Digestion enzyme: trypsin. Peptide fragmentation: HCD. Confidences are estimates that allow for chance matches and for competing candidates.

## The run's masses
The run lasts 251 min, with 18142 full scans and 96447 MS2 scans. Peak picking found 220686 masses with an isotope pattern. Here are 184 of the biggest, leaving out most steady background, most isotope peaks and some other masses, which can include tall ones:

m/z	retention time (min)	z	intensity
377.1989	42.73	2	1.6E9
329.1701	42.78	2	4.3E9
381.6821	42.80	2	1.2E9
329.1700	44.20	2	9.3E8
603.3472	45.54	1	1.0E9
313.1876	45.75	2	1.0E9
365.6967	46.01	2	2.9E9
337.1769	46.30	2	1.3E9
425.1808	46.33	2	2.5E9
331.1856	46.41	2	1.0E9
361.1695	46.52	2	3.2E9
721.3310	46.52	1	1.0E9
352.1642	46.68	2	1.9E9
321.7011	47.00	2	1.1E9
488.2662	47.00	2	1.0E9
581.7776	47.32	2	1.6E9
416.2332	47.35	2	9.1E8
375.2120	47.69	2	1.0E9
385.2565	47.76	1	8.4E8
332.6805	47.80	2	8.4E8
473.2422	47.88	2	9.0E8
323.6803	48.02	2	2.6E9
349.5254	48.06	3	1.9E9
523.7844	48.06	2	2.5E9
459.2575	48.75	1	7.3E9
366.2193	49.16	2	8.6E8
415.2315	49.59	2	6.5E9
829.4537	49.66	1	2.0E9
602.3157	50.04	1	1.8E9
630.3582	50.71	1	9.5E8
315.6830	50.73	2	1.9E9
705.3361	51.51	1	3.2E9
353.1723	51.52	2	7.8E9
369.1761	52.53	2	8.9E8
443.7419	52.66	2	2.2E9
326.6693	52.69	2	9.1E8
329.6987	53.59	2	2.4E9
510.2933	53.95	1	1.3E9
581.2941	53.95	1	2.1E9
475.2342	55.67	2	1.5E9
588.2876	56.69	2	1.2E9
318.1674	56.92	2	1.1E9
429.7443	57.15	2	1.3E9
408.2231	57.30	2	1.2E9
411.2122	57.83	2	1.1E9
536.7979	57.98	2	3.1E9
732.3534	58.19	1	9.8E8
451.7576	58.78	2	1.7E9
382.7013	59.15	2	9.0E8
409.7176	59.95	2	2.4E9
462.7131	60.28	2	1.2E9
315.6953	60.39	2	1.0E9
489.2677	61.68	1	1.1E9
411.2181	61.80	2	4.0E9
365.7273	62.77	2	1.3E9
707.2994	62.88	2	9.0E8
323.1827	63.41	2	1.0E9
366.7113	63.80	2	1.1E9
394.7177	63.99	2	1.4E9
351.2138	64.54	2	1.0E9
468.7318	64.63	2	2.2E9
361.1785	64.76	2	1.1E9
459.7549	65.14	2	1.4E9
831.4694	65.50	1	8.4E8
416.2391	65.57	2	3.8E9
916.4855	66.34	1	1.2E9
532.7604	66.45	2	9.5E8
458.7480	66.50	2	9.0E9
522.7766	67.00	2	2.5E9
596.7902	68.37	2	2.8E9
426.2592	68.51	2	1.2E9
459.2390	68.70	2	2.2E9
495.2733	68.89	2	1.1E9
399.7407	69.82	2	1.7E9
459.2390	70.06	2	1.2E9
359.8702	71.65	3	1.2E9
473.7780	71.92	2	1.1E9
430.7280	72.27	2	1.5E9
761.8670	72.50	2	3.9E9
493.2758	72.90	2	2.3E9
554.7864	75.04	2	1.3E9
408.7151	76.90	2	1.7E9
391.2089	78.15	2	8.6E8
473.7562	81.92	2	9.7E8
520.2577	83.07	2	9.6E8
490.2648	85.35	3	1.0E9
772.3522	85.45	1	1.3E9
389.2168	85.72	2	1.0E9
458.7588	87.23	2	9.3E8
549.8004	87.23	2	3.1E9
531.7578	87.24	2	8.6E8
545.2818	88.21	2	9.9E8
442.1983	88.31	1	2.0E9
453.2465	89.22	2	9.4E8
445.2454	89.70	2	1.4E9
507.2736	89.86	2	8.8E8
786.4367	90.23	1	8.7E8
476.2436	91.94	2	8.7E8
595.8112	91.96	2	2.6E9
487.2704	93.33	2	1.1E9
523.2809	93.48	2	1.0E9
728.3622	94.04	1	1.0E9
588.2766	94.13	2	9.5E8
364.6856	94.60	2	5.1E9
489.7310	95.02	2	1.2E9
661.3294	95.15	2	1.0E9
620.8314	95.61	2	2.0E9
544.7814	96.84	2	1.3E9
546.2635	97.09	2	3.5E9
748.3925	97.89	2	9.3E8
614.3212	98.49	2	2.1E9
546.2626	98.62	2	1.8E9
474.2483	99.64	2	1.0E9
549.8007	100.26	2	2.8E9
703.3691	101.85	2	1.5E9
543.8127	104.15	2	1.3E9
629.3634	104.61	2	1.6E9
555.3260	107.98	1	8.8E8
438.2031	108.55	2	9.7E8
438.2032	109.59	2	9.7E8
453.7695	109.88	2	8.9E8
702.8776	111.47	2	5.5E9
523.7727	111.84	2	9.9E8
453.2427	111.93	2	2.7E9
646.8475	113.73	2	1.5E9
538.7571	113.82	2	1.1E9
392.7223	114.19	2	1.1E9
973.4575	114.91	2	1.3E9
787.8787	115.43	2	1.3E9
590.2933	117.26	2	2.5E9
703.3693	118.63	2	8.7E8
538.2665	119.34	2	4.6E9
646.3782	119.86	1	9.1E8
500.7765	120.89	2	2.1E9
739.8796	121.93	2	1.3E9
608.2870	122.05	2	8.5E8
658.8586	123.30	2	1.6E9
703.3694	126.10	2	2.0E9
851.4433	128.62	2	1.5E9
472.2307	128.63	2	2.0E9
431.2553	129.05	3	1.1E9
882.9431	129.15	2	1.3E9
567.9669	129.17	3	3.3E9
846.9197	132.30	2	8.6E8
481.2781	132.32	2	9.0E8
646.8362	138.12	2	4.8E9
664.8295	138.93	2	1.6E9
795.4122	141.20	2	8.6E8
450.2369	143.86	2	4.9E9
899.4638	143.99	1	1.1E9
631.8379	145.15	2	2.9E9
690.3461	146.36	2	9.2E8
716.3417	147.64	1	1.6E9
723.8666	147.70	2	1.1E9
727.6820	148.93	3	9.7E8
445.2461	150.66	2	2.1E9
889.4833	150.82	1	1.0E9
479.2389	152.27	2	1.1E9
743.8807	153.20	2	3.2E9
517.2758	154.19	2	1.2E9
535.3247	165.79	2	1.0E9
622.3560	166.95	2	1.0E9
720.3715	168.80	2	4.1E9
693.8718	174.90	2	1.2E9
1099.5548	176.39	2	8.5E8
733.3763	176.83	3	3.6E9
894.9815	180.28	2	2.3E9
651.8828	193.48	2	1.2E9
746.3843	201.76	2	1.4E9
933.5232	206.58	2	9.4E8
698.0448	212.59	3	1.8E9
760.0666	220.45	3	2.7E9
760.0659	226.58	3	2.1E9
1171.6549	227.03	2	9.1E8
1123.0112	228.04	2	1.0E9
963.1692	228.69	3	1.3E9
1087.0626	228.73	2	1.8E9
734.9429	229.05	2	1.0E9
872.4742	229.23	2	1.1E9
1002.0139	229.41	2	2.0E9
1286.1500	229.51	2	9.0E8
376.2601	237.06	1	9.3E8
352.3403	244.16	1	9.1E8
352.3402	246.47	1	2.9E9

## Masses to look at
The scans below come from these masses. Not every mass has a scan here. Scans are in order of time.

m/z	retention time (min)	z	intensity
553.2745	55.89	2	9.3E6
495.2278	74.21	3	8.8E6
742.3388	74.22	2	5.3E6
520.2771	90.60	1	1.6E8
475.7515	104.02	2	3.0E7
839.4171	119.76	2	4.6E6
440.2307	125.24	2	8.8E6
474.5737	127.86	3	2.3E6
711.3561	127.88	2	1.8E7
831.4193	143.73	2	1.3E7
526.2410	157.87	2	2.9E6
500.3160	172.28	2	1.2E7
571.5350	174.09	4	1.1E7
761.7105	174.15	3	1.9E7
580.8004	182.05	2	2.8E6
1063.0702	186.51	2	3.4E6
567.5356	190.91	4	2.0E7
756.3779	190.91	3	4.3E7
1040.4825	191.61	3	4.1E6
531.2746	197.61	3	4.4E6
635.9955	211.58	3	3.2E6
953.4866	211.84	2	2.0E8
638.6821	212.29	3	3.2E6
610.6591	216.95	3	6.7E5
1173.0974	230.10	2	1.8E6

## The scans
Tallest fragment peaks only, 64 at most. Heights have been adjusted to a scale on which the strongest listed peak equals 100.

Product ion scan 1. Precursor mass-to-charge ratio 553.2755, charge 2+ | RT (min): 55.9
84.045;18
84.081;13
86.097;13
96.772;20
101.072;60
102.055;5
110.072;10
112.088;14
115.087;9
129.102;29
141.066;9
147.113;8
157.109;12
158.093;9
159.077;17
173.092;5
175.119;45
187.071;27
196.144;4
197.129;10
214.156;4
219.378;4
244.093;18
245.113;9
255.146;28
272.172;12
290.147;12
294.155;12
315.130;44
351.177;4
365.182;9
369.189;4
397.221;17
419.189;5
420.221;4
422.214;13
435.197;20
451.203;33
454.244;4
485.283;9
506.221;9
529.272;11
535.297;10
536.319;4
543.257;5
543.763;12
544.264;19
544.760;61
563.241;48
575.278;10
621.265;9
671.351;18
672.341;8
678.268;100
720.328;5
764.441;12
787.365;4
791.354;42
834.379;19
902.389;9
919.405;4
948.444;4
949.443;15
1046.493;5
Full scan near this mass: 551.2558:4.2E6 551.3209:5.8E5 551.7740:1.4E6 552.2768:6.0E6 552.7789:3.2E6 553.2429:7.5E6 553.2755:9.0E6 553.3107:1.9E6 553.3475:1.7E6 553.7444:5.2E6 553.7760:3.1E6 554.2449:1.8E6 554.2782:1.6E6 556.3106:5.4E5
Top hit: RYDGEVNPR
ID confidence: 0.99
Peaks accounted for: 84.045 [E-H2O immonium] | 102.055 [E immonium] | 112.088 [R-NH3 immonium] | 157.109 [y1-H2O] | 158.093 [y1-NH3] | 175.119 [y1] | 255.146 [y2-NH3] | 272.172 [y2] | 369.189 [y3-NH3] | 435.197 [b3] | 485.283 [y4] | 544.264 [p-H2O^2+] | 544.760 [p-NH3^2+] | 621.265 [b5] | 671.351 [y6] | 720.328 [b6] | 834.379 [b7] | 949.443 [y8]

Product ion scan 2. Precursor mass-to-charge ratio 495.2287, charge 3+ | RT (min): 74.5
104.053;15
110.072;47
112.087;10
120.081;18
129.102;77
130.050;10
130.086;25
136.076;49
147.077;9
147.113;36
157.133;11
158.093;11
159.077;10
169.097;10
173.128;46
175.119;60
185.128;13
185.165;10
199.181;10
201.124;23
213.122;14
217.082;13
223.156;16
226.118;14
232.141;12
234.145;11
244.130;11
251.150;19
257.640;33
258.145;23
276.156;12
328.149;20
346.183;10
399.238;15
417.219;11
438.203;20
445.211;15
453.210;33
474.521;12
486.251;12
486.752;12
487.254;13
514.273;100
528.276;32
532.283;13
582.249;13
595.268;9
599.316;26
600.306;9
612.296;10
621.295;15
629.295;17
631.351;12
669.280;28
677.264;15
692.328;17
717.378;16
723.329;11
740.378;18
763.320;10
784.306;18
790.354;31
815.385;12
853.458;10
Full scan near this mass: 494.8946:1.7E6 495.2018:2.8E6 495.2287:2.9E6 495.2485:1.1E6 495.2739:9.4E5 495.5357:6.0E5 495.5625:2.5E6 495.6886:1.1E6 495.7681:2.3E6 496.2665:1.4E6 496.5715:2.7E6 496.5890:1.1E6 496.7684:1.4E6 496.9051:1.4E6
Top hit: RELEATDSEYDR
ID confidence: 0.99
Peaks accounted for: 112.087 [R-NH3 immonium] | 136.076 [Y immonium] | 158.093 [y1-NH3] | 175.119 [y1] | 399.238 [b3] | 453.210 [y3] | 528.276 [b4] | 582.249 [y4] | 599.316 [b5] | 669.280 [y5] | 784.306 [y6] | 815.385 [b7]

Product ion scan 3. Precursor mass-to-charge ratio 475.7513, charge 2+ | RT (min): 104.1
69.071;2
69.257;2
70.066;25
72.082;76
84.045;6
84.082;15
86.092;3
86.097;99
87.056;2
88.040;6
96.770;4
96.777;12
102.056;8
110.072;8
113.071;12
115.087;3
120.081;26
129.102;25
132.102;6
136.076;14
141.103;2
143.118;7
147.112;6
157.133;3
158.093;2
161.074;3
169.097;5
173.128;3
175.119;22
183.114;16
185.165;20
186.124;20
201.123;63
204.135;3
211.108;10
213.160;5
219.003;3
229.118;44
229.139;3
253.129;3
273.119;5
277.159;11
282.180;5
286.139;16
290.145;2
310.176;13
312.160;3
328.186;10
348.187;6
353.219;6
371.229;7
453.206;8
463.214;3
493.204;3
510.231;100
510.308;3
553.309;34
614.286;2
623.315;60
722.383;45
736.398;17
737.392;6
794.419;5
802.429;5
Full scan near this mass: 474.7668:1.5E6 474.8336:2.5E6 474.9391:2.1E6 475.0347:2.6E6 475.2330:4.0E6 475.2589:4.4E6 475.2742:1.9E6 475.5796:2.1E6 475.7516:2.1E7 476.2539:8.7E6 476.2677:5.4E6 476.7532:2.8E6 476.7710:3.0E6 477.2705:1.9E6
Top hit: EVVIGYDR
ID confidence: 0.99
Peaks accounted for: 72.082 [V immonium] | 84.045 [E-H2O immonium] | 86.097 [L/I immonium] | 88.040 [D immonium] | 102.056 [a1] | 136.076 [Y immonium] | 158.093 [y1-NH3] | 175.119 [y1] | 185.165 [internal VI-CO] | 201.123 [a2] | 211.108 [b2-H2O] | 213.160 [internal VI] | 229.118 [b2] | 273.119 [y2-NH3] | 290.145 [y2] | 310.176 [b3-H2O] | 312.160 [y5^2+] | 328.186 [b3] | 453.206 [y3] | 493.204 [y4-NH3] | 510.231 [y4] | 623.315 [y5] | 722.383 [y6]

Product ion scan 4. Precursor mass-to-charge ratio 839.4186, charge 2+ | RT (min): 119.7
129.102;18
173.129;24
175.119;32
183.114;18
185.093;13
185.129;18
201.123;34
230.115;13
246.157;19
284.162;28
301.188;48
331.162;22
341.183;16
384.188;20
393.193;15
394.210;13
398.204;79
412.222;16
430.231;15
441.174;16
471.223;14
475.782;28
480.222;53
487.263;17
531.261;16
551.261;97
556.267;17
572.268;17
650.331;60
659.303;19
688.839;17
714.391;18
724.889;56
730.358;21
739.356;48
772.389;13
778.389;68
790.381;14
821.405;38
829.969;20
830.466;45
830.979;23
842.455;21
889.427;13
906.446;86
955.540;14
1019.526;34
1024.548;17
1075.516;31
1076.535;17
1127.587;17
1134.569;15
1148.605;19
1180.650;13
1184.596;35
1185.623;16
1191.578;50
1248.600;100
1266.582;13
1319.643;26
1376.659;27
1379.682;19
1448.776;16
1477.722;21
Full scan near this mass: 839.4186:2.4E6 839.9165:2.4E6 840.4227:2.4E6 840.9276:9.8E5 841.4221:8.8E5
Top hit: VTTGAGGDIQQVASM[+15.9949]AR
ID confidence: 0.99
Peaks accounted for: 173.129 [a2] | 175.119 [y1] | 183.114 [b2-H2O] | 201.123 [b2] | 230.115 [internal TGA] | 246.157 [y2] | 284.162 [b3-H2O] | 331.162 [internal TTGA] | 341.183 [b4-H2O] | 393.193 [y3] | 412.222 [b5-H2O] | 430.231 [b5] | 480.222 [y4] | 487.263 [y5-CH4SO] | 551.261 [y5] | 650.331 [y6] | 659.303 [b8] | 688.839 [y14^2+] | 714.391 [y7-CH4SO] | 730.358 [y15-H2O^2+] | 739.356 [y15^2+] | 772.389 [b9] | 778.389 [y7] | 842.455 [y8-CH4SO] | 889.427 [y8-NH3] | 906.446 [y8] | 955.540 [y9-CH4SO] | 1019.526 [y9] | 1127.587 [b12] | 1134.569 [y10] | 1191.578 [y11] | 1248.600 [y12] | 1319.643 [y13] | 1376.659 [y14] | 1477.722 [y15]

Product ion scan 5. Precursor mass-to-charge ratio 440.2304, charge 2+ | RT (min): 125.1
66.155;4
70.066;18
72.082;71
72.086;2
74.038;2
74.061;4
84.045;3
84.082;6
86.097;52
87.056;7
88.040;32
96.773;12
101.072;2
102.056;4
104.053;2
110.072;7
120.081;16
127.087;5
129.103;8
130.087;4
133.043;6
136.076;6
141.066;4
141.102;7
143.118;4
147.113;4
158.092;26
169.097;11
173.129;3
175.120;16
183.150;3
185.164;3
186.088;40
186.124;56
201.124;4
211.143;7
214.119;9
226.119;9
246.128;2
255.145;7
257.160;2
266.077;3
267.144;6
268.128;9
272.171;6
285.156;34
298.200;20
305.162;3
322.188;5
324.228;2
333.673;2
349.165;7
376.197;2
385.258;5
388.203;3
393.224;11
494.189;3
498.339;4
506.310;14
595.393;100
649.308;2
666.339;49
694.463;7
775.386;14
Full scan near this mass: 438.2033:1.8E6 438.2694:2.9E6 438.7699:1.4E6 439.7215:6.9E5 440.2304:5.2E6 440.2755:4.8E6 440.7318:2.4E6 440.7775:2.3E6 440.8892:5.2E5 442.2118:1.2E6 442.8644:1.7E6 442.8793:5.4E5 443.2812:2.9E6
Top hit: NVC[+57.0215]LAFR
ID confidence: 0.98
Peaks accounted for: 72.082 [V immonium] | 86.097 [L/I immonium] | 87.056 [a1] | 120.081 [F immonium] | 133.043 [C(cam) immonium] | 158.092 [y1-NH3] | 175.120 [y1] | 186.124 [a2] | 214.119 [b2] | 305.162 [y2-NH3] | 322.188 [y2] | 333.673 [y5^2+] | 376.197 [y3-NH3] | 393.224 [y3] | 506.310 [y4] | 649.308 [y5-NH3] | 666.339 [y5]

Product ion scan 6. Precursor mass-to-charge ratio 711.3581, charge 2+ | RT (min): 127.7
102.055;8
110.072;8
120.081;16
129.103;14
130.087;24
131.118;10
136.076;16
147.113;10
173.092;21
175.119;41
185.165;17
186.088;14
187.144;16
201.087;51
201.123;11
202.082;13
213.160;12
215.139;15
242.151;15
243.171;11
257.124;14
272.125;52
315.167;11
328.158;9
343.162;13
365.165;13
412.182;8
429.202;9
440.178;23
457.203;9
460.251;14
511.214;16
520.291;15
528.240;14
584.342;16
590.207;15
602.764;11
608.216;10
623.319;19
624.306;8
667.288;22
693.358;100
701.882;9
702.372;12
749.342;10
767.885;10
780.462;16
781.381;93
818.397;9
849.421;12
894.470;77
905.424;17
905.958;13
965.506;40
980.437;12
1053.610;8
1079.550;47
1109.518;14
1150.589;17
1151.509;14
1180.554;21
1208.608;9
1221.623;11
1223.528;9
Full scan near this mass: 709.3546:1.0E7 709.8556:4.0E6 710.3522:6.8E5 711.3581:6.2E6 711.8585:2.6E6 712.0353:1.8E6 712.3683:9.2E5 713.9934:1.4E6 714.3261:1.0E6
Top hit: AEAANALASYGVER
ID confidence: 0.99
Peaks accounted for: 102.055 [E immonium] | 136.076 [Y immonium] | 173.092 [a2] | 175.119 [y1] | 186.088 [internal AN] | 201.087 [b2] | 257.124 [internal AAN] | 272.125 [b3] | 315.167 [a4] | 343.162 [b4] | 440.178 [b5-NH3] | 457.203 [b5] | 460.251 [y4] | 511.214 [b6-NH3] | 528.240 [b6] | 623.319 [y5] | 624.306 [b7-NH3] | 781.381 [y7] | 894.470 [y8] | 965.506 [y9] | 1079.550 [y10] | 1150.589 [y11] | 1221.623 [y12]

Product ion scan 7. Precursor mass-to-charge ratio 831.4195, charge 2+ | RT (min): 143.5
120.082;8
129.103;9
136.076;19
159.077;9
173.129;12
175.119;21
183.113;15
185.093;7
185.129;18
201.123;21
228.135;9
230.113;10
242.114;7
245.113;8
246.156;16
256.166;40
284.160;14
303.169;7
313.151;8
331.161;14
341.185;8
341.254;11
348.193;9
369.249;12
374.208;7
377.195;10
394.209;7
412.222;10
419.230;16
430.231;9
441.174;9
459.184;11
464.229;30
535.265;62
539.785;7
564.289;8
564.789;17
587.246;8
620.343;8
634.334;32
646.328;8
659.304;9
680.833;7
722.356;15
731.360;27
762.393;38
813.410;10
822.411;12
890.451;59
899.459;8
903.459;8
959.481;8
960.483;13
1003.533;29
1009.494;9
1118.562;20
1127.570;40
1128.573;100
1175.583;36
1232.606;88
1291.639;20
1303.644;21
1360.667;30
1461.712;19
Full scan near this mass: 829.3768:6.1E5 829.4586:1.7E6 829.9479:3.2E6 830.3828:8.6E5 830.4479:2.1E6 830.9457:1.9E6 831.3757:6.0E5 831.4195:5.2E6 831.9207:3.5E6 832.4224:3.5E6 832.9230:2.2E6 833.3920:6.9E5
Compared with scan 4, this peptide measures about 16.00 Da lighter. Shared peaks include that scan's b2, b5, b8, b12, y1 and y2. Moved by the same mass: scan 4's y3 to 377.195, y4 to 464.229, y5 to 535.265, y6 to 634.334, y7 to 762.393.
Top hit: VTTGAGGDIQQVASMAR
ID confidence: 0.99
Peaks accounted for: 159.077 [internal TG] | 173.129 [a2] | 175.119 [y1] | 183.113 [b2-H2O] | 201.123 [b2] | 228.135 [internal QV] | 230.113 [internal TGA] | 246.156 [y2] | 284.160 [b3-H2O] | 331.161 [internal TTGA] | 341.185 [b4-H2O] | 377.195 [y3] | 412.222 [b5-H2O] | 430.231 [b5] | 464.229 [y4] | 535.265 [y5] | 634.334 [y6] | 659.304 [b8] | 680.833 [y14^2+] | 722.356 [y15-H2O^2+] | 731.360 [y15^2+] | 762.393 [y7] | 822.411 [p-H2O^2+] | 890.451 [y8] | 1003.533 [y9] | 1118.562 [y10] | 1127.570 [b12] | 1175.583 [y11] | 1232.606 [y12] | 1303.644 [y13] | 1360.667 [y14] | 1461.712 [y15]

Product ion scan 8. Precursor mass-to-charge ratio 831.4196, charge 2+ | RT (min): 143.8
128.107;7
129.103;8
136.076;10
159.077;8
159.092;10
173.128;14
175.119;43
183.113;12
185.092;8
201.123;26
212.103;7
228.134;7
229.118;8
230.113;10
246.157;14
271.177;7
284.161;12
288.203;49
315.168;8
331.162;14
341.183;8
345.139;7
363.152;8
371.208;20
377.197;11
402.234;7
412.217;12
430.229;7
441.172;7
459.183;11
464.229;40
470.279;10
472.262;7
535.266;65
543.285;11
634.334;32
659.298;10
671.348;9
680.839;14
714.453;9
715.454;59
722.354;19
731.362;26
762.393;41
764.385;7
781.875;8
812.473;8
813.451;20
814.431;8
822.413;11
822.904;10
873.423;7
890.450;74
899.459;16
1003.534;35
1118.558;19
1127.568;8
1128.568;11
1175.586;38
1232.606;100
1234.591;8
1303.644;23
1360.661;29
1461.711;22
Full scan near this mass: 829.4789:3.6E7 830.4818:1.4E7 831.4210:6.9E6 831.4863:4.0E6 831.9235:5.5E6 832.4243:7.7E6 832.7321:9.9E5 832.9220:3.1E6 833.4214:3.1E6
Same precursor as scan 7 and at about the same time. Shared peaks include scan 7's y10, y11, y12, y13, y14, y14^2+, y15 and y15^2+.
Top hit: VTTGAGGDIQQVASMAR
ID confidence: 0.99
Peaks accounted for: 159.077 [internal TG] | 173.128 [a2] | 175.119 [y1] | 183.113 [b2-H2O] | 201.123 [b2] | 212.103 [internal TGA-H2O] | 228.134 [internal QV] | 229.118 [internal DI] | 230.113 [internal TGA] | 246.157 [y2] | 284.161 [b3-H2O] | 331.162 [internal TTGA] | 341.183 [b4-H2O] | 377.197 [y3] | 402.234 [a5] | 412.217 [b5-H2O] | 430.229 [b5] | 464.229 [y4] | 535.266 [y5] | 634.334 [y6] | 659.298 [b8] | 680.839 [y14^2+] | 722.354 [y15-H2O^2+] | 731.362 [y15^2+] | 762.393 [y7] | 822.413 [p-H2O^2+] | 822.904 [p-NH3^2+] | 873.423 [y8-NH3] | 890.450 [y8] | 1003.534 [y9] | 1118.558 [y10] | 1127.568 [b12] | 1128.568 [b12 isotope] | 1175.586 [y11] | 1232.606 [y12] | 1303.644 [y13] | 1360.661 [y14] | 1461.711 [y15]

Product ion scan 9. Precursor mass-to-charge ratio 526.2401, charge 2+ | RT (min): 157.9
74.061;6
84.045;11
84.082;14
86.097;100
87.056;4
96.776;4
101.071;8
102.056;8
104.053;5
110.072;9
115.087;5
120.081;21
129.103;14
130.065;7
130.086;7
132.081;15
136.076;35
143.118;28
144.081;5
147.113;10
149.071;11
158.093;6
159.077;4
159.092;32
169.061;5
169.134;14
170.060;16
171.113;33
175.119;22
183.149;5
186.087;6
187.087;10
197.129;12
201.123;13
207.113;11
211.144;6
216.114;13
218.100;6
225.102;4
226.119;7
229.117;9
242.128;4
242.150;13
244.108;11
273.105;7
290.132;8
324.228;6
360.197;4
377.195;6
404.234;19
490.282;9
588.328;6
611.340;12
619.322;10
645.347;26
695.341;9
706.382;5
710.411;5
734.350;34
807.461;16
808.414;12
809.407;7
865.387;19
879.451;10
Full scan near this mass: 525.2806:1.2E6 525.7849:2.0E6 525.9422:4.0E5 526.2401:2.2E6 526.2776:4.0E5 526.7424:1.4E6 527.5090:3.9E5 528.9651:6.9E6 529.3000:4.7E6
Top hit: WMDELMAR
ID confidence: 0.99
Peaks accounted for: 84.045 [E-H2O immonium] | 86.097 [L/I immonium] | 102.056 [E immonium] | 104.053 [M immonium] | 158.093 [y1-NH3] | 159.092 [W immonium] | 175.119 [y1] | 290.132 [a2] | 377.195 [y3] | 490.282 [y4] | 619.322 [y5] | 734.350 [y6] | 865.387 [y7]

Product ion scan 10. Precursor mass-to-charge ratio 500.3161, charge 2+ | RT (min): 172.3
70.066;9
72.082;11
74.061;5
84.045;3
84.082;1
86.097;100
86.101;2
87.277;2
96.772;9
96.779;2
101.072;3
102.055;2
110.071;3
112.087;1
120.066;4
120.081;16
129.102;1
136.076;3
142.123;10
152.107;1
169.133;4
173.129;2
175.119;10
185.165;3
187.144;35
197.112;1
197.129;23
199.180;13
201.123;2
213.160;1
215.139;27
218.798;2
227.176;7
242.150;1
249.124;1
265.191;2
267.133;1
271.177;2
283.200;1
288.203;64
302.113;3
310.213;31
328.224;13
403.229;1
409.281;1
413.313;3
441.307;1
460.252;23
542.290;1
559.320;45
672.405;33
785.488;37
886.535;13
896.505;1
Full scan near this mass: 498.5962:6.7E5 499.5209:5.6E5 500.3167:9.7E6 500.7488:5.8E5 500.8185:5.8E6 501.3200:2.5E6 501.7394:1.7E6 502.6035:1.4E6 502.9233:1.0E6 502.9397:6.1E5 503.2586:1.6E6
Top hit: ITLLVGDLR
ID confidence: 0.99
Peaks accounted for: 72.082 [V immonium] | 74.061 [T immonium] | 86.097 [L/I immonium] | 112.087 [R-NH3 immonium] | 175.119 [y1] | 185.165 [internal LV-CO] | 187.144 [a2] | 197.129 [b2-H2O] | 199.180 [internal LL-CO] | 213.160 [internal LV] | 215.139 [b2] | 227.176 [internal LL] | 271.177 [y2-NH3] | 288.203 [y2] | 310.213 [b3-H2O] | 328.224 [b3] | 403.229 [y3] | 413.313 [a4] | 441.307 [b4] | 460.252 [y4] | 542.290 [y5-NH3] | 559.320 [y5] | 672.405 [y6] | 785.488 [y7] | 886.535 [y8]

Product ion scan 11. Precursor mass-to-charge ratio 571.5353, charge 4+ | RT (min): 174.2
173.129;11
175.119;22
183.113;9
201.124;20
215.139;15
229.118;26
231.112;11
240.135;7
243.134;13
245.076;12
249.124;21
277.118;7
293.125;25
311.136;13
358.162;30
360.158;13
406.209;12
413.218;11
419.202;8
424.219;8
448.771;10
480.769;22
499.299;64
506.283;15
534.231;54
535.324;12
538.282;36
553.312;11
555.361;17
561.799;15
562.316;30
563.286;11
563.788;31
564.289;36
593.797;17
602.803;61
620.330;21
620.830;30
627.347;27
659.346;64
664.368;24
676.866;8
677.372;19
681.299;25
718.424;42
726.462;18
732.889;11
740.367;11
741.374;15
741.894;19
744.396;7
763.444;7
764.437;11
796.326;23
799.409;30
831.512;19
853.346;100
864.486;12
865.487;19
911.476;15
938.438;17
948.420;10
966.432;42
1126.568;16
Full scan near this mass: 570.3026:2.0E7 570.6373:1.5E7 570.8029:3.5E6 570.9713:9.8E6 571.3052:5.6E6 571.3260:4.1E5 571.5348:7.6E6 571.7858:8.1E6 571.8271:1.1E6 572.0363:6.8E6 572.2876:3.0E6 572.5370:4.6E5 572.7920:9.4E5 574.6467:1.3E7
Top hit: RFDDFDGLLDDSM[+15.9949]IKPVQR
ID confidence: 0.99
Peaks accounted for: 175.119 [y1] | 419.202 [b3] | 499.299 [y4] | 534.231 [b4] | 593.797 [y10-H2O^2+] | 602.803 [y10^2+] | 627.347 [y11-CH4SO^2+] | 659.346 [y11^2+] | 681.299 [b5] | 744.396 [y13^2+] | 796.326 [b6] | 853.346 [b7] | 938.438 [a8] | 948.420 [b8-H2O] | 966.432 [b8]

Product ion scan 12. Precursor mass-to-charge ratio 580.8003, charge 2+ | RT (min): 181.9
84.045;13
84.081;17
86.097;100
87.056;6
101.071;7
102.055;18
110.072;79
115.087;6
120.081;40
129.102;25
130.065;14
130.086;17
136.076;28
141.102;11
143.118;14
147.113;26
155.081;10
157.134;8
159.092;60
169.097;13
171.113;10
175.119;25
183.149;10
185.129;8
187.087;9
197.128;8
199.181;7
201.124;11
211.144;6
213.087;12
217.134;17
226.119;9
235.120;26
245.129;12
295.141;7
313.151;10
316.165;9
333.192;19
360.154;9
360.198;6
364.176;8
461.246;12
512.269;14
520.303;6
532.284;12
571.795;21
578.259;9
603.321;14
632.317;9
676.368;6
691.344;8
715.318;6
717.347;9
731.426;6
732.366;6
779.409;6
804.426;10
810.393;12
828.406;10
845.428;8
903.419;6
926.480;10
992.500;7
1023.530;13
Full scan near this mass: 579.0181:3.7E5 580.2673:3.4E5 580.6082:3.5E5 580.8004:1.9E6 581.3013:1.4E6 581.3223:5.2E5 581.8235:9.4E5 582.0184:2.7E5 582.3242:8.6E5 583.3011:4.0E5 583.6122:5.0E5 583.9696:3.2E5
Top hit: HPFDFALWK
ID confidence: 0.99
Peaks accounted for: 84.081 [K-NH3 immonium] | 86.097 [L/I immonium] | 110.072 [H immonium] | 120.081 [F immonium] | 129.102 [y1-H2O] | 130.086 [y1-NH3] | 147.113 [y1] | 157.134 [internal AL-CO] | 159.092 [W immonium] | 185.129 [internal AL] | 217.134 [internal PF-CO] | 235.120 [b2] | 245.129 [internal PF] | 316.165 [y2-NH3] | 333.192 [y2] | 360.154 [internal PFD] | 364.176 [b3-H2O] | 512.269 [y8^2+] | 571.795 [p-H2O^2+] | 578.259 [internal PFDFA] | 691.344 [internal PFDFAL] | 715.318 [b6] | 779.409 [y6] | 810.393 [b7-H2O] | 828.406 [b7] | 926.480 [y7] | 1023.530 [y8]

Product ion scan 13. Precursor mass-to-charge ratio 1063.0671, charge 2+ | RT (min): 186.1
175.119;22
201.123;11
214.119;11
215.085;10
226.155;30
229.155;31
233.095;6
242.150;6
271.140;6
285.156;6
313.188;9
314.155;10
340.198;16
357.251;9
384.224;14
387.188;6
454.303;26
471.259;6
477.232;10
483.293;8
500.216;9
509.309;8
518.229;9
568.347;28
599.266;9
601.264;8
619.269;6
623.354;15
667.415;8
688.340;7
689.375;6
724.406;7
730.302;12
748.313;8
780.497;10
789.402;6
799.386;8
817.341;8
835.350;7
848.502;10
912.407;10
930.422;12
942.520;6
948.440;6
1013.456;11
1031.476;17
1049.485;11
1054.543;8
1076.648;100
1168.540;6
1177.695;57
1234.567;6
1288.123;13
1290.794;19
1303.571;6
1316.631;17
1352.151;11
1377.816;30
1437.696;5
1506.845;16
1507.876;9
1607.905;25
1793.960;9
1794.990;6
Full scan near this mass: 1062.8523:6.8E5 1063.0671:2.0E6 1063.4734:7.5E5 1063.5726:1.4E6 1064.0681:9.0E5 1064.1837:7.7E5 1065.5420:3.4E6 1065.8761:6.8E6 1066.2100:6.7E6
Top hit: MTVGETESLTPAQLVNPKPL
ID confidence: 0.99
Peaks accounted for: 201.123 [internal TV] | 214.119 [internal VN] | 215.085 [b2-H2O] | 226.155 [internal PK] | 229.155 [y2] | 233.095 [b2] | 242.150 [internal QL] | 313.188 [internal AQL] | 314.155 [b3-H2O] | 340.198 [internal NPK] | 357.251 [y3] | 387.188 [internal TVGE] | 454.303 [y4] | 500.216 [b5-H2O] | 509.309 [internal PAQLV] | 518.229 [b5] | 568.347 [y5] | 601.264 [b6-H2O] | 619.269 [b6] | 623.354 [internal PAQLVN] | 667.415 [y6] | 730.302 [b7-H2O] | 748.313 [b7] | 780.497 [y7] | 817.341 [b8-H2O] | 835.350 [b8] | 930.422 [b9-H2O] | 948.440 [b9] | 1031.476 [b10-H2O] | 1049.485 [b10] | 1054.543 [p-NH3^2+] | 1076.648 [y10] | 1177.695 [y11] | 1290.794 [y12] | 1377.816 [y13] | 1506.845 [y14] | 1607.905 [y15] | 1793.960 [y17]

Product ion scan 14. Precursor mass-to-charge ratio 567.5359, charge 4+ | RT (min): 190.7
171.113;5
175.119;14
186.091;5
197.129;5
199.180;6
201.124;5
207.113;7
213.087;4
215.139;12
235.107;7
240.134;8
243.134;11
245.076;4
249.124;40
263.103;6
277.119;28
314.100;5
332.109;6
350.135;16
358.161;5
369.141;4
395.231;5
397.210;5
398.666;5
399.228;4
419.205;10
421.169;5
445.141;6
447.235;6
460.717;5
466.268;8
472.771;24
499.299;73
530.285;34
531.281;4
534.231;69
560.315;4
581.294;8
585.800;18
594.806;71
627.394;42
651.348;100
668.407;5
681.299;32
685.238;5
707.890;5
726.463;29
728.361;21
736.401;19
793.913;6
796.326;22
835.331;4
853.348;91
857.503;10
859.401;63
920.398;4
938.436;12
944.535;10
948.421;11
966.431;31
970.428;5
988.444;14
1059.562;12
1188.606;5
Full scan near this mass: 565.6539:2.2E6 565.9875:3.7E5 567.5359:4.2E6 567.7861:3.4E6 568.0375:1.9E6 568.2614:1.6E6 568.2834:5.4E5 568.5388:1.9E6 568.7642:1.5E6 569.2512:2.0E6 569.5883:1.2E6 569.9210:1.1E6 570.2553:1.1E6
Relative to scan 11, the neutral mass is about 16.00 Da lighter. Shared peaks include that scan's b3, b4, b5, b6, b7, b8, y1 and y4. Moved by the same mass, divided by the ion's charge: scan 11's y10^2+ to 594.806, y11^2+ to 651.348, y13^2+ to 736.401.
Top hit: RFDDFDGLLDDSMIKPVQR
ID confidence: 0.99
Peaks accounted for: 171.113 [internal GL] | 175.119 [y1] | 197.129 [internal PV] | 235.107 [internal FD-CO] | 263.103 [internal FD] | 398.666 [b6^2+] | 419.205 [b3] | 499.299 [y4] | 534.231 [b4] | 585.800 [y10-H2O^2+] | 594.806 [y10^2+] | 627.394 [y5] | 651.348 [y11^2+] | 681.299 [b5] | 707.890 [y12^2+] | 736.401 [y13^2+] | 793.913 [y14^2+] | 796.326 [b6] | 835.331 [b7-H2O] | 853.348 [b7] | 938.436 [a8] | 948.421 [b8-H2O] | 966.431 [b8] | 1188.606 [y10]

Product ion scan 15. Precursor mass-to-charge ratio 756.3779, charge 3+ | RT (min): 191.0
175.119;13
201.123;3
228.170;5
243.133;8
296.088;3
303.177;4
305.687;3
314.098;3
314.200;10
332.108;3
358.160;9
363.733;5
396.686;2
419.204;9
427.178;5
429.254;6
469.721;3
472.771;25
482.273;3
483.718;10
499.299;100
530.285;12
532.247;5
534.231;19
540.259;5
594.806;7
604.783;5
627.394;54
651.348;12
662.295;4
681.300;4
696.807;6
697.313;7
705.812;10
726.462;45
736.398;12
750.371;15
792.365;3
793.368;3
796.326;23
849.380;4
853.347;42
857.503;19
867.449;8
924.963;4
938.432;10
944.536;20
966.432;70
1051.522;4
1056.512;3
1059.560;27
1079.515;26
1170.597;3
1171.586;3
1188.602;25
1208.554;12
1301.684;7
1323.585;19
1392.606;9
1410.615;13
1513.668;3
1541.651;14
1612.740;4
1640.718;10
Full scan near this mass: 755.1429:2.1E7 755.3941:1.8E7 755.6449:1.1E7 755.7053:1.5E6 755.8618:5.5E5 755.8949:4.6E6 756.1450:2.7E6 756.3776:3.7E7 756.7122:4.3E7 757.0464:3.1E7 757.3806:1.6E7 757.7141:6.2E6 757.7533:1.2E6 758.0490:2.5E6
The same neutral mass as scan 14, at another charge and at about the same time. The peaks in common include scan 14's b8, y1, y4, y5, y10, y10^2+, y11^2+ and y13^2+.
Top hit: RFDDFDGLLDDSMIKPVQR
ID confidence: 0.99
Peaks accounted for: 175.119 [y1] | 303.177 [y2] | 305.687 [y5-NH3^2+] | 314.200 [y5^2+] | 419.204 [b3] | 427.178 [b7^2+] | 482.273 [y4-NH3] | 483.718 [b8^2+] | 499.299 [y4] | 534.231 [b4] | 540.259 [b9^2+] | 594.806 [y10^2+] | 627.394 [y5] | 651.348 [y11^2+] | 681.300 [b5] | 736.398 [y13^2+] | 750.371 [p-H2O^3+] | 796.326 [b6] | 853.347 [b7] | 867.449 [y15^2+] | 924.963 [y16^2+] | 938.432 [a8] | 966.432 [b8] | 1051.522 [a9] | 1079.515 [b9] | 1170.597 [y10-H2O] | 1171.586 [y10-NH3] | 1188.602 [y10] | 1301.684 [y11] | 1612.740 [a14] | 1640.718 [b14]

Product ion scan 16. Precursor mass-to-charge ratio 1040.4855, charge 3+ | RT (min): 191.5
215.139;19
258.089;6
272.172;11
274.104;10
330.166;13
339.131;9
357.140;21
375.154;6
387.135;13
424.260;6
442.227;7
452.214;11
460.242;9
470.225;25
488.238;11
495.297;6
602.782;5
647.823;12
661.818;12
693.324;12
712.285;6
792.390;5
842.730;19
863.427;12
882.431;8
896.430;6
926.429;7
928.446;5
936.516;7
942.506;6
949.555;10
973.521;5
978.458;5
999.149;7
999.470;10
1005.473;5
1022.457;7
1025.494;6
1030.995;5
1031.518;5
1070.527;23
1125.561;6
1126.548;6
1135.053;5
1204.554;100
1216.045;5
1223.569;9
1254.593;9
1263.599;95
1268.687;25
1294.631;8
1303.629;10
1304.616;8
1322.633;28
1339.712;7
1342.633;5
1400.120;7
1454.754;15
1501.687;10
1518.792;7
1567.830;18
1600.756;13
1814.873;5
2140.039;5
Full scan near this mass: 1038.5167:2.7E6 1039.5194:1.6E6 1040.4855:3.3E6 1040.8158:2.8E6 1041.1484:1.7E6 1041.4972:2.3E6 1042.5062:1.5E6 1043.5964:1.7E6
Top hit: TIDGTPHEPFETLVM[+15.9949]DVPEEAVGSC[+57.0215]IEK isolated at M+3
ID confidence: 0.75
Other candidates: TIDGTPHEPFETLVMDVP[+15.9949]EEAVGSC[+57.0215]IEK isolated at M+3 0.05
Fragments explained for the first candidate: 215.139 [b2] | 330.166 [b3] | 460.242 [a5] | 470.225 [b5-H2O] | 488.238 [b5] | 693.324 [y6] | 792.390 [y7] | 863.427 [y8] | 896.430 [y16^2+]

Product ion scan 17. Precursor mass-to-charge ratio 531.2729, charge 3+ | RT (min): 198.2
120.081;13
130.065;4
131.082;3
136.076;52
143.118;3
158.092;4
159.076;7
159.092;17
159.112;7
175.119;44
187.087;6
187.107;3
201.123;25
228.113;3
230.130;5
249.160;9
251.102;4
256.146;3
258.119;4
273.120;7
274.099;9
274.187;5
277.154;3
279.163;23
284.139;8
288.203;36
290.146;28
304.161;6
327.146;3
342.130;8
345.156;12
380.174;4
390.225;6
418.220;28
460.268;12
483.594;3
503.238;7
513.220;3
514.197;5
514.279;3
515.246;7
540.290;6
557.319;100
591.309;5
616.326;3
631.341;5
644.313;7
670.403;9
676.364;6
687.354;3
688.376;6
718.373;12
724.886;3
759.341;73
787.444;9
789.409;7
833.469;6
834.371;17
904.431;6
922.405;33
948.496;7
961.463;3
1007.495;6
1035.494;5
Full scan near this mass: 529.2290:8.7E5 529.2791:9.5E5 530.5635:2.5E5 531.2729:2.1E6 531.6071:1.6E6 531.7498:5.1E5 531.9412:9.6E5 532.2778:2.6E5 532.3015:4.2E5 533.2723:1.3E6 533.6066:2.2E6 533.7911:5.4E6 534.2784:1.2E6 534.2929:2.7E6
Top hit: RGGFPQ[+0.9840]DYLPWVR
ID confidence: 0.98
Peaks accounted for: 120.081 [F immonium] | 136.076 [Y immonium] | 158.092 [y1-NH3] | 159.092 [W immonium] | 175.119 [y1] | 249.160 [internal YL-CO] | 256.146 [internal PW-CO] | 274.187 [y2] | 277.154 [internal YL] | 279.163 [y4^2+] | 284.139 [internal PW] | 342.130 [internal PQ[+0.9840]D] | 380.174 [b7^2+] | 390.225 [a4] | 418.220 [b4] | 460.268 [y3] | 540.290 [y4-NH3] | 557.319 [y4] | 644.313 [b6] | 670.403 [y5] | 759.341 [b7] | 833.469 [y6] | 922.405 [b8] | 948.496 [y7] | 1007.495 [a9] | 1035.494 [b9]

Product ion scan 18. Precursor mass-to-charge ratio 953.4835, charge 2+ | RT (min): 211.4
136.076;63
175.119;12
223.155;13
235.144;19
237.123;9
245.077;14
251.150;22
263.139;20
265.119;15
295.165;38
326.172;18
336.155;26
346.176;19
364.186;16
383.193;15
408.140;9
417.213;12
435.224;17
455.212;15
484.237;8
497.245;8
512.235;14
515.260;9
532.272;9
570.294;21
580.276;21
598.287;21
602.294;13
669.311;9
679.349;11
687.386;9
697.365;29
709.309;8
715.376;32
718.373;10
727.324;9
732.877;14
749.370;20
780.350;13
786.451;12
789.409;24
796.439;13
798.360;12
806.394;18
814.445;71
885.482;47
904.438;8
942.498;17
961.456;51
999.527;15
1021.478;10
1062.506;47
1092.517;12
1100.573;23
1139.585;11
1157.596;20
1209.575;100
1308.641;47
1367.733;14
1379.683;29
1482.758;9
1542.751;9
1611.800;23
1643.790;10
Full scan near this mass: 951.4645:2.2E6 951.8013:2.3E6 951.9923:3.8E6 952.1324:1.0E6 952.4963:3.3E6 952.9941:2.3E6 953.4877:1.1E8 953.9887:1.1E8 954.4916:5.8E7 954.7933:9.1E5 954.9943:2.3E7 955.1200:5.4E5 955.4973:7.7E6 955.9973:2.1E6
Top hit: HITYSLVAGGTGPLDEYL
ID confidence: 0.99
Peaks accounted for: 136.076 [Y immonium] | 223.155 [a2] | 237.123 [internal TY-CO] | 245.077 [internal DE] | 251.150 [b2] | 265.119 [internal TY] | 295.165 [y2] | 326.172 [internal PLD] | 346.176 [internal YSL-H2O] | 364.186 [internal YSL] | 383.193 [internal GPLD] | 408.140 [internal DEY] | 455.212 [internal PLDE] | 497.245 [b4-H2O] | 515.260 [b4] | 570.294 [b12-H2O^2+] | 602.294 [b5] | 687.386 [a6] | 697.365 [b6-H2O] | 715.376 [b6] | 732.877 [b15-H2O^2+] | 749.370 [y6] | 786.451 [a7] | 796.439 [b7-H2O] | 806.394 [y7] | 814.445 [b7] | 885.482 [b8] | 942.498 [b9] | 999.527 [b10] | 1021.478 [y10] | 1092.517 [y11] | 1100.573 [b11] | 1139.585 [b12-H2O] | 1157.596 [b12] | 1367.733 [b14] | 1482.758 [b15] | 1611.800 [b16]

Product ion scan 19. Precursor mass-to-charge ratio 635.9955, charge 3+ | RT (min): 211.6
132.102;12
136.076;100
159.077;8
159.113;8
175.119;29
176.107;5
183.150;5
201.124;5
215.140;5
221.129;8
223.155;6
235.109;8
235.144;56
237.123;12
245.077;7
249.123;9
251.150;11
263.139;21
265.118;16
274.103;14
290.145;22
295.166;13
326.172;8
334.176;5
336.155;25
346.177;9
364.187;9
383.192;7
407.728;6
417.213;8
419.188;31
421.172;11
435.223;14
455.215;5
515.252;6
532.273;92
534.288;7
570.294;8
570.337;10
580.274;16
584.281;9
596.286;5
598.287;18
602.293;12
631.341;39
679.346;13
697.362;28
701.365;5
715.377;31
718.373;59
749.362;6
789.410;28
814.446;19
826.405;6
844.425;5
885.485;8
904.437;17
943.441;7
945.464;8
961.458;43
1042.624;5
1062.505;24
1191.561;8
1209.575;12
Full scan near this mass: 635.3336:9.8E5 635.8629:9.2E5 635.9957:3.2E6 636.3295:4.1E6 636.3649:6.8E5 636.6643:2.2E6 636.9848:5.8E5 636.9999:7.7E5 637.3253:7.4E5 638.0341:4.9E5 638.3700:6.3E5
Same neutral mass as scan 18, in a different charge state and at about the same time. Recurring here: that scan's b2, b5, b6, b7, b8 and y2.
Top hit: HITYSLVAGGTGPLDEYL
ID confidence: 0.99
Peaks accounted for: 132.102 [y1] | 136.076 [Y immonium] | 223.155 [a2] | 251.150 [b2] | 295.166 [y2] | 326.172 [internal PLD] | 346.177 [internal YSL-H2O] | 364.187 [internal YSL] | 383.192 [internal GPLD] | 407.728 [b7^2+] | 455.215 [internal PLDE] | 570.294 [b12-H2O^2+] | 584.281 [b5-H2O] | 602.293 [b5] | 697.362 [b6-H2O] | 715.377 [b6] | 814.446 [b7] | 885.485 [b8]

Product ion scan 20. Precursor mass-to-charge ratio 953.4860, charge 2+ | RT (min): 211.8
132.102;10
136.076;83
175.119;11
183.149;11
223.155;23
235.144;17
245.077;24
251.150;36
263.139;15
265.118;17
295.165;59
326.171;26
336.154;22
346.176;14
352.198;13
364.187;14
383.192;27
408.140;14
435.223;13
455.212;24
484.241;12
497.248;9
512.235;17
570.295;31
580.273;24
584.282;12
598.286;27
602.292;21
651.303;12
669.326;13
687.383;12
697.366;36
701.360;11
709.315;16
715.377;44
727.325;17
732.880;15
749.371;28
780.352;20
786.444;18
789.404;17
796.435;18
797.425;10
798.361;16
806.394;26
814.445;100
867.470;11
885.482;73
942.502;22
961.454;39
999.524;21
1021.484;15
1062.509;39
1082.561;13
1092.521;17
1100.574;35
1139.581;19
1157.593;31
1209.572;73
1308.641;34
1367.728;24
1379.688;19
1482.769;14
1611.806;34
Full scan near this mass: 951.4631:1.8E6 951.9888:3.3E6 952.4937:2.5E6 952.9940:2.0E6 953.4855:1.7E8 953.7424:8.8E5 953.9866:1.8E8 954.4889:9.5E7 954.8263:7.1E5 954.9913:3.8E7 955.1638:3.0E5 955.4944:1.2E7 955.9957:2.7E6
The same precursor as scan 18 and at about the same time. Shared peaks include scan 18's b14, b15, b16, y2, y6, y7, y10 and y11.
Top hit: HITYSLVAGGTGPLDEYL
ID confidence: 0.99
Peaks accounted for: 132.102 [y1] | 136.076 [Y immonium] | 223.155 [a2] | 245.077 [internal DE] | 251.150 [b2] | 265.118 [internal TY] | 295.165 [y2] | 326.171 [internal PLD] | 346.176 [internal YSL-H2O] | 352.198 [b3] | 364.187 [internal YSL] | 383.192 [internal GPLD] | 408.140 [internal DEY] | 455.212 [internal PLDE] | 497.248 [b4-H2O] | 570.295 [b12-H2O^2+] | 584.282 [b5-H2O] | 602.292 [b5] | 687.383 [a6] | 697.366 [b6-H2O] | 715.377 [b6] | 732.880 [b15-H2O^2+] | 749.371 [y6] | 796.435 [b7-H2O] | 806.394 [y7] | 814.445 [b7] | 867.470 [b8-H2O] | 885.482 [b8] | 942.502 [b9] | 999.524 [b10] | 1021.484 [y10] | 1082.561 [b11-H2O] | 1092.521 [y11] | 1100.574 [b11] | 1139.581 [b12-H2O] | 1157.593 [b12] | 1367.728 [b14] | 1482.769 [b15] | 1611.806 [b16]

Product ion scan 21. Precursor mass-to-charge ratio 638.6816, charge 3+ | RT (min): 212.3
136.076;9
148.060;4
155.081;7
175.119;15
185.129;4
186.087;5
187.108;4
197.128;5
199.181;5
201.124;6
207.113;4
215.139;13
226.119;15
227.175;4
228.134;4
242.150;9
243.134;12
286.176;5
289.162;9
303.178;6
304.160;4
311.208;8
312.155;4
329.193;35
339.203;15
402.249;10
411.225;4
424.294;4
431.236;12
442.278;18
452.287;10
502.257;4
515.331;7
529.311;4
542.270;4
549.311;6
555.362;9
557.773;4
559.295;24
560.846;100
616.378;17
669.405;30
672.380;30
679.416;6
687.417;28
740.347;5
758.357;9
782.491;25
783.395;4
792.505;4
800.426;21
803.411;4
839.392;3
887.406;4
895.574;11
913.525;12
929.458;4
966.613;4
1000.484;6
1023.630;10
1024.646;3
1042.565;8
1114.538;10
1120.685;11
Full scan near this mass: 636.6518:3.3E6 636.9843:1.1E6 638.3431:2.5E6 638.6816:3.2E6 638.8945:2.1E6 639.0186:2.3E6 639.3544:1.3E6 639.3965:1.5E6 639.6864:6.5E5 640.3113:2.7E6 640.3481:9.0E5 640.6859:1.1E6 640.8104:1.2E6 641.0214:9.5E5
Top hit: LNSKEDLEGQIATLLGGR
ID confidence: 0.99
Peaks accounted for: 175.119 [y1] | 228.134 [b2] | 286.176 [internal IAT] | 289.162 [y3] | 402.249 [y4] | 515.331 [y5] | 557.773 [b10^2+] | 616.378 [y6] | 669.405 [y7-H2O] | 687.417 [y7] | 782.491 [y8-H2O] | 783.395 [b7-NH3] | 929.458 [b8] | 1114.538 [b10]

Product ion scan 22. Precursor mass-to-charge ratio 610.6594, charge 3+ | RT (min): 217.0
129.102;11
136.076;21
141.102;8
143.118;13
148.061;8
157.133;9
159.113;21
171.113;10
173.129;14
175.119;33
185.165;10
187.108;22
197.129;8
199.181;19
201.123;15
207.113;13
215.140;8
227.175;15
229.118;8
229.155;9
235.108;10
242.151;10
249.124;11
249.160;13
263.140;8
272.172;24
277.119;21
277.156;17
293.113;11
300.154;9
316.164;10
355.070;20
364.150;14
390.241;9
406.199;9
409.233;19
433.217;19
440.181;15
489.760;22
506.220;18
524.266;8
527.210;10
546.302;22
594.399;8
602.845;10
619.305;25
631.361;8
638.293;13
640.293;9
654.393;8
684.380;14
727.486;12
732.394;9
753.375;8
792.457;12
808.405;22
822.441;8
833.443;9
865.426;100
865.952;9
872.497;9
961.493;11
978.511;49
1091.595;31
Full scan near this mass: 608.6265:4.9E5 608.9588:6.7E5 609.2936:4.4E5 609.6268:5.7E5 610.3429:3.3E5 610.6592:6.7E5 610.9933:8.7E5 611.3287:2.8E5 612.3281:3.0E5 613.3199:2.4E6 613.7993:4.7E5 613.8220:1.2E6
Top hit: not identified

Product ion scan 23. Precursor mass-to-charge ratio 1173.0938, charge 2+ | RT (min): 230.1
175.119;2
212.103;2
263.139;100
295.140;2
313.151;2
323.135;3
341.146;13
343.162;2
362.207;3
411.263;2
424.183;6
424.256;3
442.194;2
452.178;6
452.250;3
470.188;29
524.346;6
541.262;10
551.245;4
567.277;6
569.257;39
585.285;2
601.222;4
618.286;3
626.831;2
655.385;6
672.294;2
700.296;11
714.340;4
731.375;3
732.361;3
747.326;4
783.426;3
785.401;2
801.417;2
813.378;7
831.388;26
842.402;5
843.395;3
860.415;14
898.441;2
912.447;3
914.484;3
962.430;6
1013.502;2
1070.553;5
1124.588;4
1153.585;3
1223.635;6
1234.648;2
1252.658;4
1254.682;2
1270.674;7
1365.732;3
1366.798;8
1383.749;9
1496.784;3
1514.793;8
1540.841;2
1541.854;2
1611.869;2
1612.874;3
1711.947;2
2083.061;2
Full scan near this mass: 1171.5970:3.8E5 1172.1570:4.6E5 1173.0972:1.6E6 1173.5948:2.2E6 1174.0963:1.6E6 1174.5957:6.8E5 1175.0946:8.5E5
Top hit: ELGGIDFQPITVLMPGGEEVPF
ID confidence: 0.90
Peaks accounted for: 212.103 [internal PGG] | 263.139 [y2] | 341.146 [internal PGGE] | 343.162 [internal GGID] | 362.207 [y3] | 411.263 [internal PITV] | 452.250 [b5-H2O] | 470.188 [internal PGGEE] | 524.346 [internal PITVL] | 567.277 [b6-H2O] | 569.257 [internal PGGEEV] | 585.285 [b6] | 655.385 [internal PITVLM] | 714.340 [b7-H2O] | 732.361 [b7] | 813.378 [y8-H2O] | 831.388 [y8] | 842.402 [b8-H2O] | 843.395 [b8-NH3] | 860.415 [b8] | 962.430 [y9] | 1070.553 [b10] | 1153.585 [b11-H2O] | 1252.658 [b12-H2O] | 1270.674 [b12] | 1365.732 [b13-H2O] | 1383.749 [b13] | 1496.784 [b14-H2O] | 1514.793 [b14] | 2083.061 [b20]

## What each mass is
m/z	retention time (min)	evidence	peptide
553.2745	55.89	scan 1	RYDGEVNPR
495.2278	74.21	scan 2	RELEATDSEYDR
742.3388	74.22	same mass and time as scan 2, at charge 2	RELEATDSEYDR
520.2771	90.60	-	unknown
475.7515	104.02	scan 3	EVVIGYDR
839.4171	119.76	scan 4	VTTGAGGDIQQVASM[+15.9949]AR
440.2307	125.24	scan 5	NVC[+57.0215]LAFR
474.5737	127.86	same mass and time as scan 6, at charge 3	AEAANALASYGVER
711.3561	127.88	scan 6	AEAANALASYGVER
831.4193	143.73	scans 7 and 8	VTTGAGGDIQQVASMAR
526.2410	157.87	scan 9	WMDELMAR
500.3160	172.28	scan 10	ITLLVGDLR
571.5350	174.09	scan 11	RFDDFDGLLDDSM[+15.9949]IKPVQR
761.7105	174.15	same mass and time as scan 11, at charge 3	RFDDFDGLLDDSM[+15.9949]IKPVQR
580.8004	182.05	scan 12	HPFDFALWK
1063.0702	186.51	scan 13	MTVGETESLTPAQLVNPKPL
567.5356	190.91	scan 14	RFDDFDGLLDDSMIKPVQR
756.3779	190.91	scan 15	RFDDFDGLLDDSMIKPVQR
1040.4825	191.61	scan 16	TIDGTPHEPFETLVM[+15.9949]DVPEEAVGSC[+57.0215]IEK isolated at M+3 (uncertain)
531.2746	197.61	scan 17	RGGFPQ[+0.9840]DYLPWVR
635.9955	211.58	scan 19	HITYSLVAGGTGPLDEYL
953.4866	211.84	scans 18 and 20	HITYSLVAGGTGPLDEYL
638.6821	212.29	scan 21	LNSKEDLEGQIATLLGGR
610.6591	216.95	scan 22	unknown
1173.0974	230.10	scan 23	ELGGIDFQPITVLMPGGEEVPF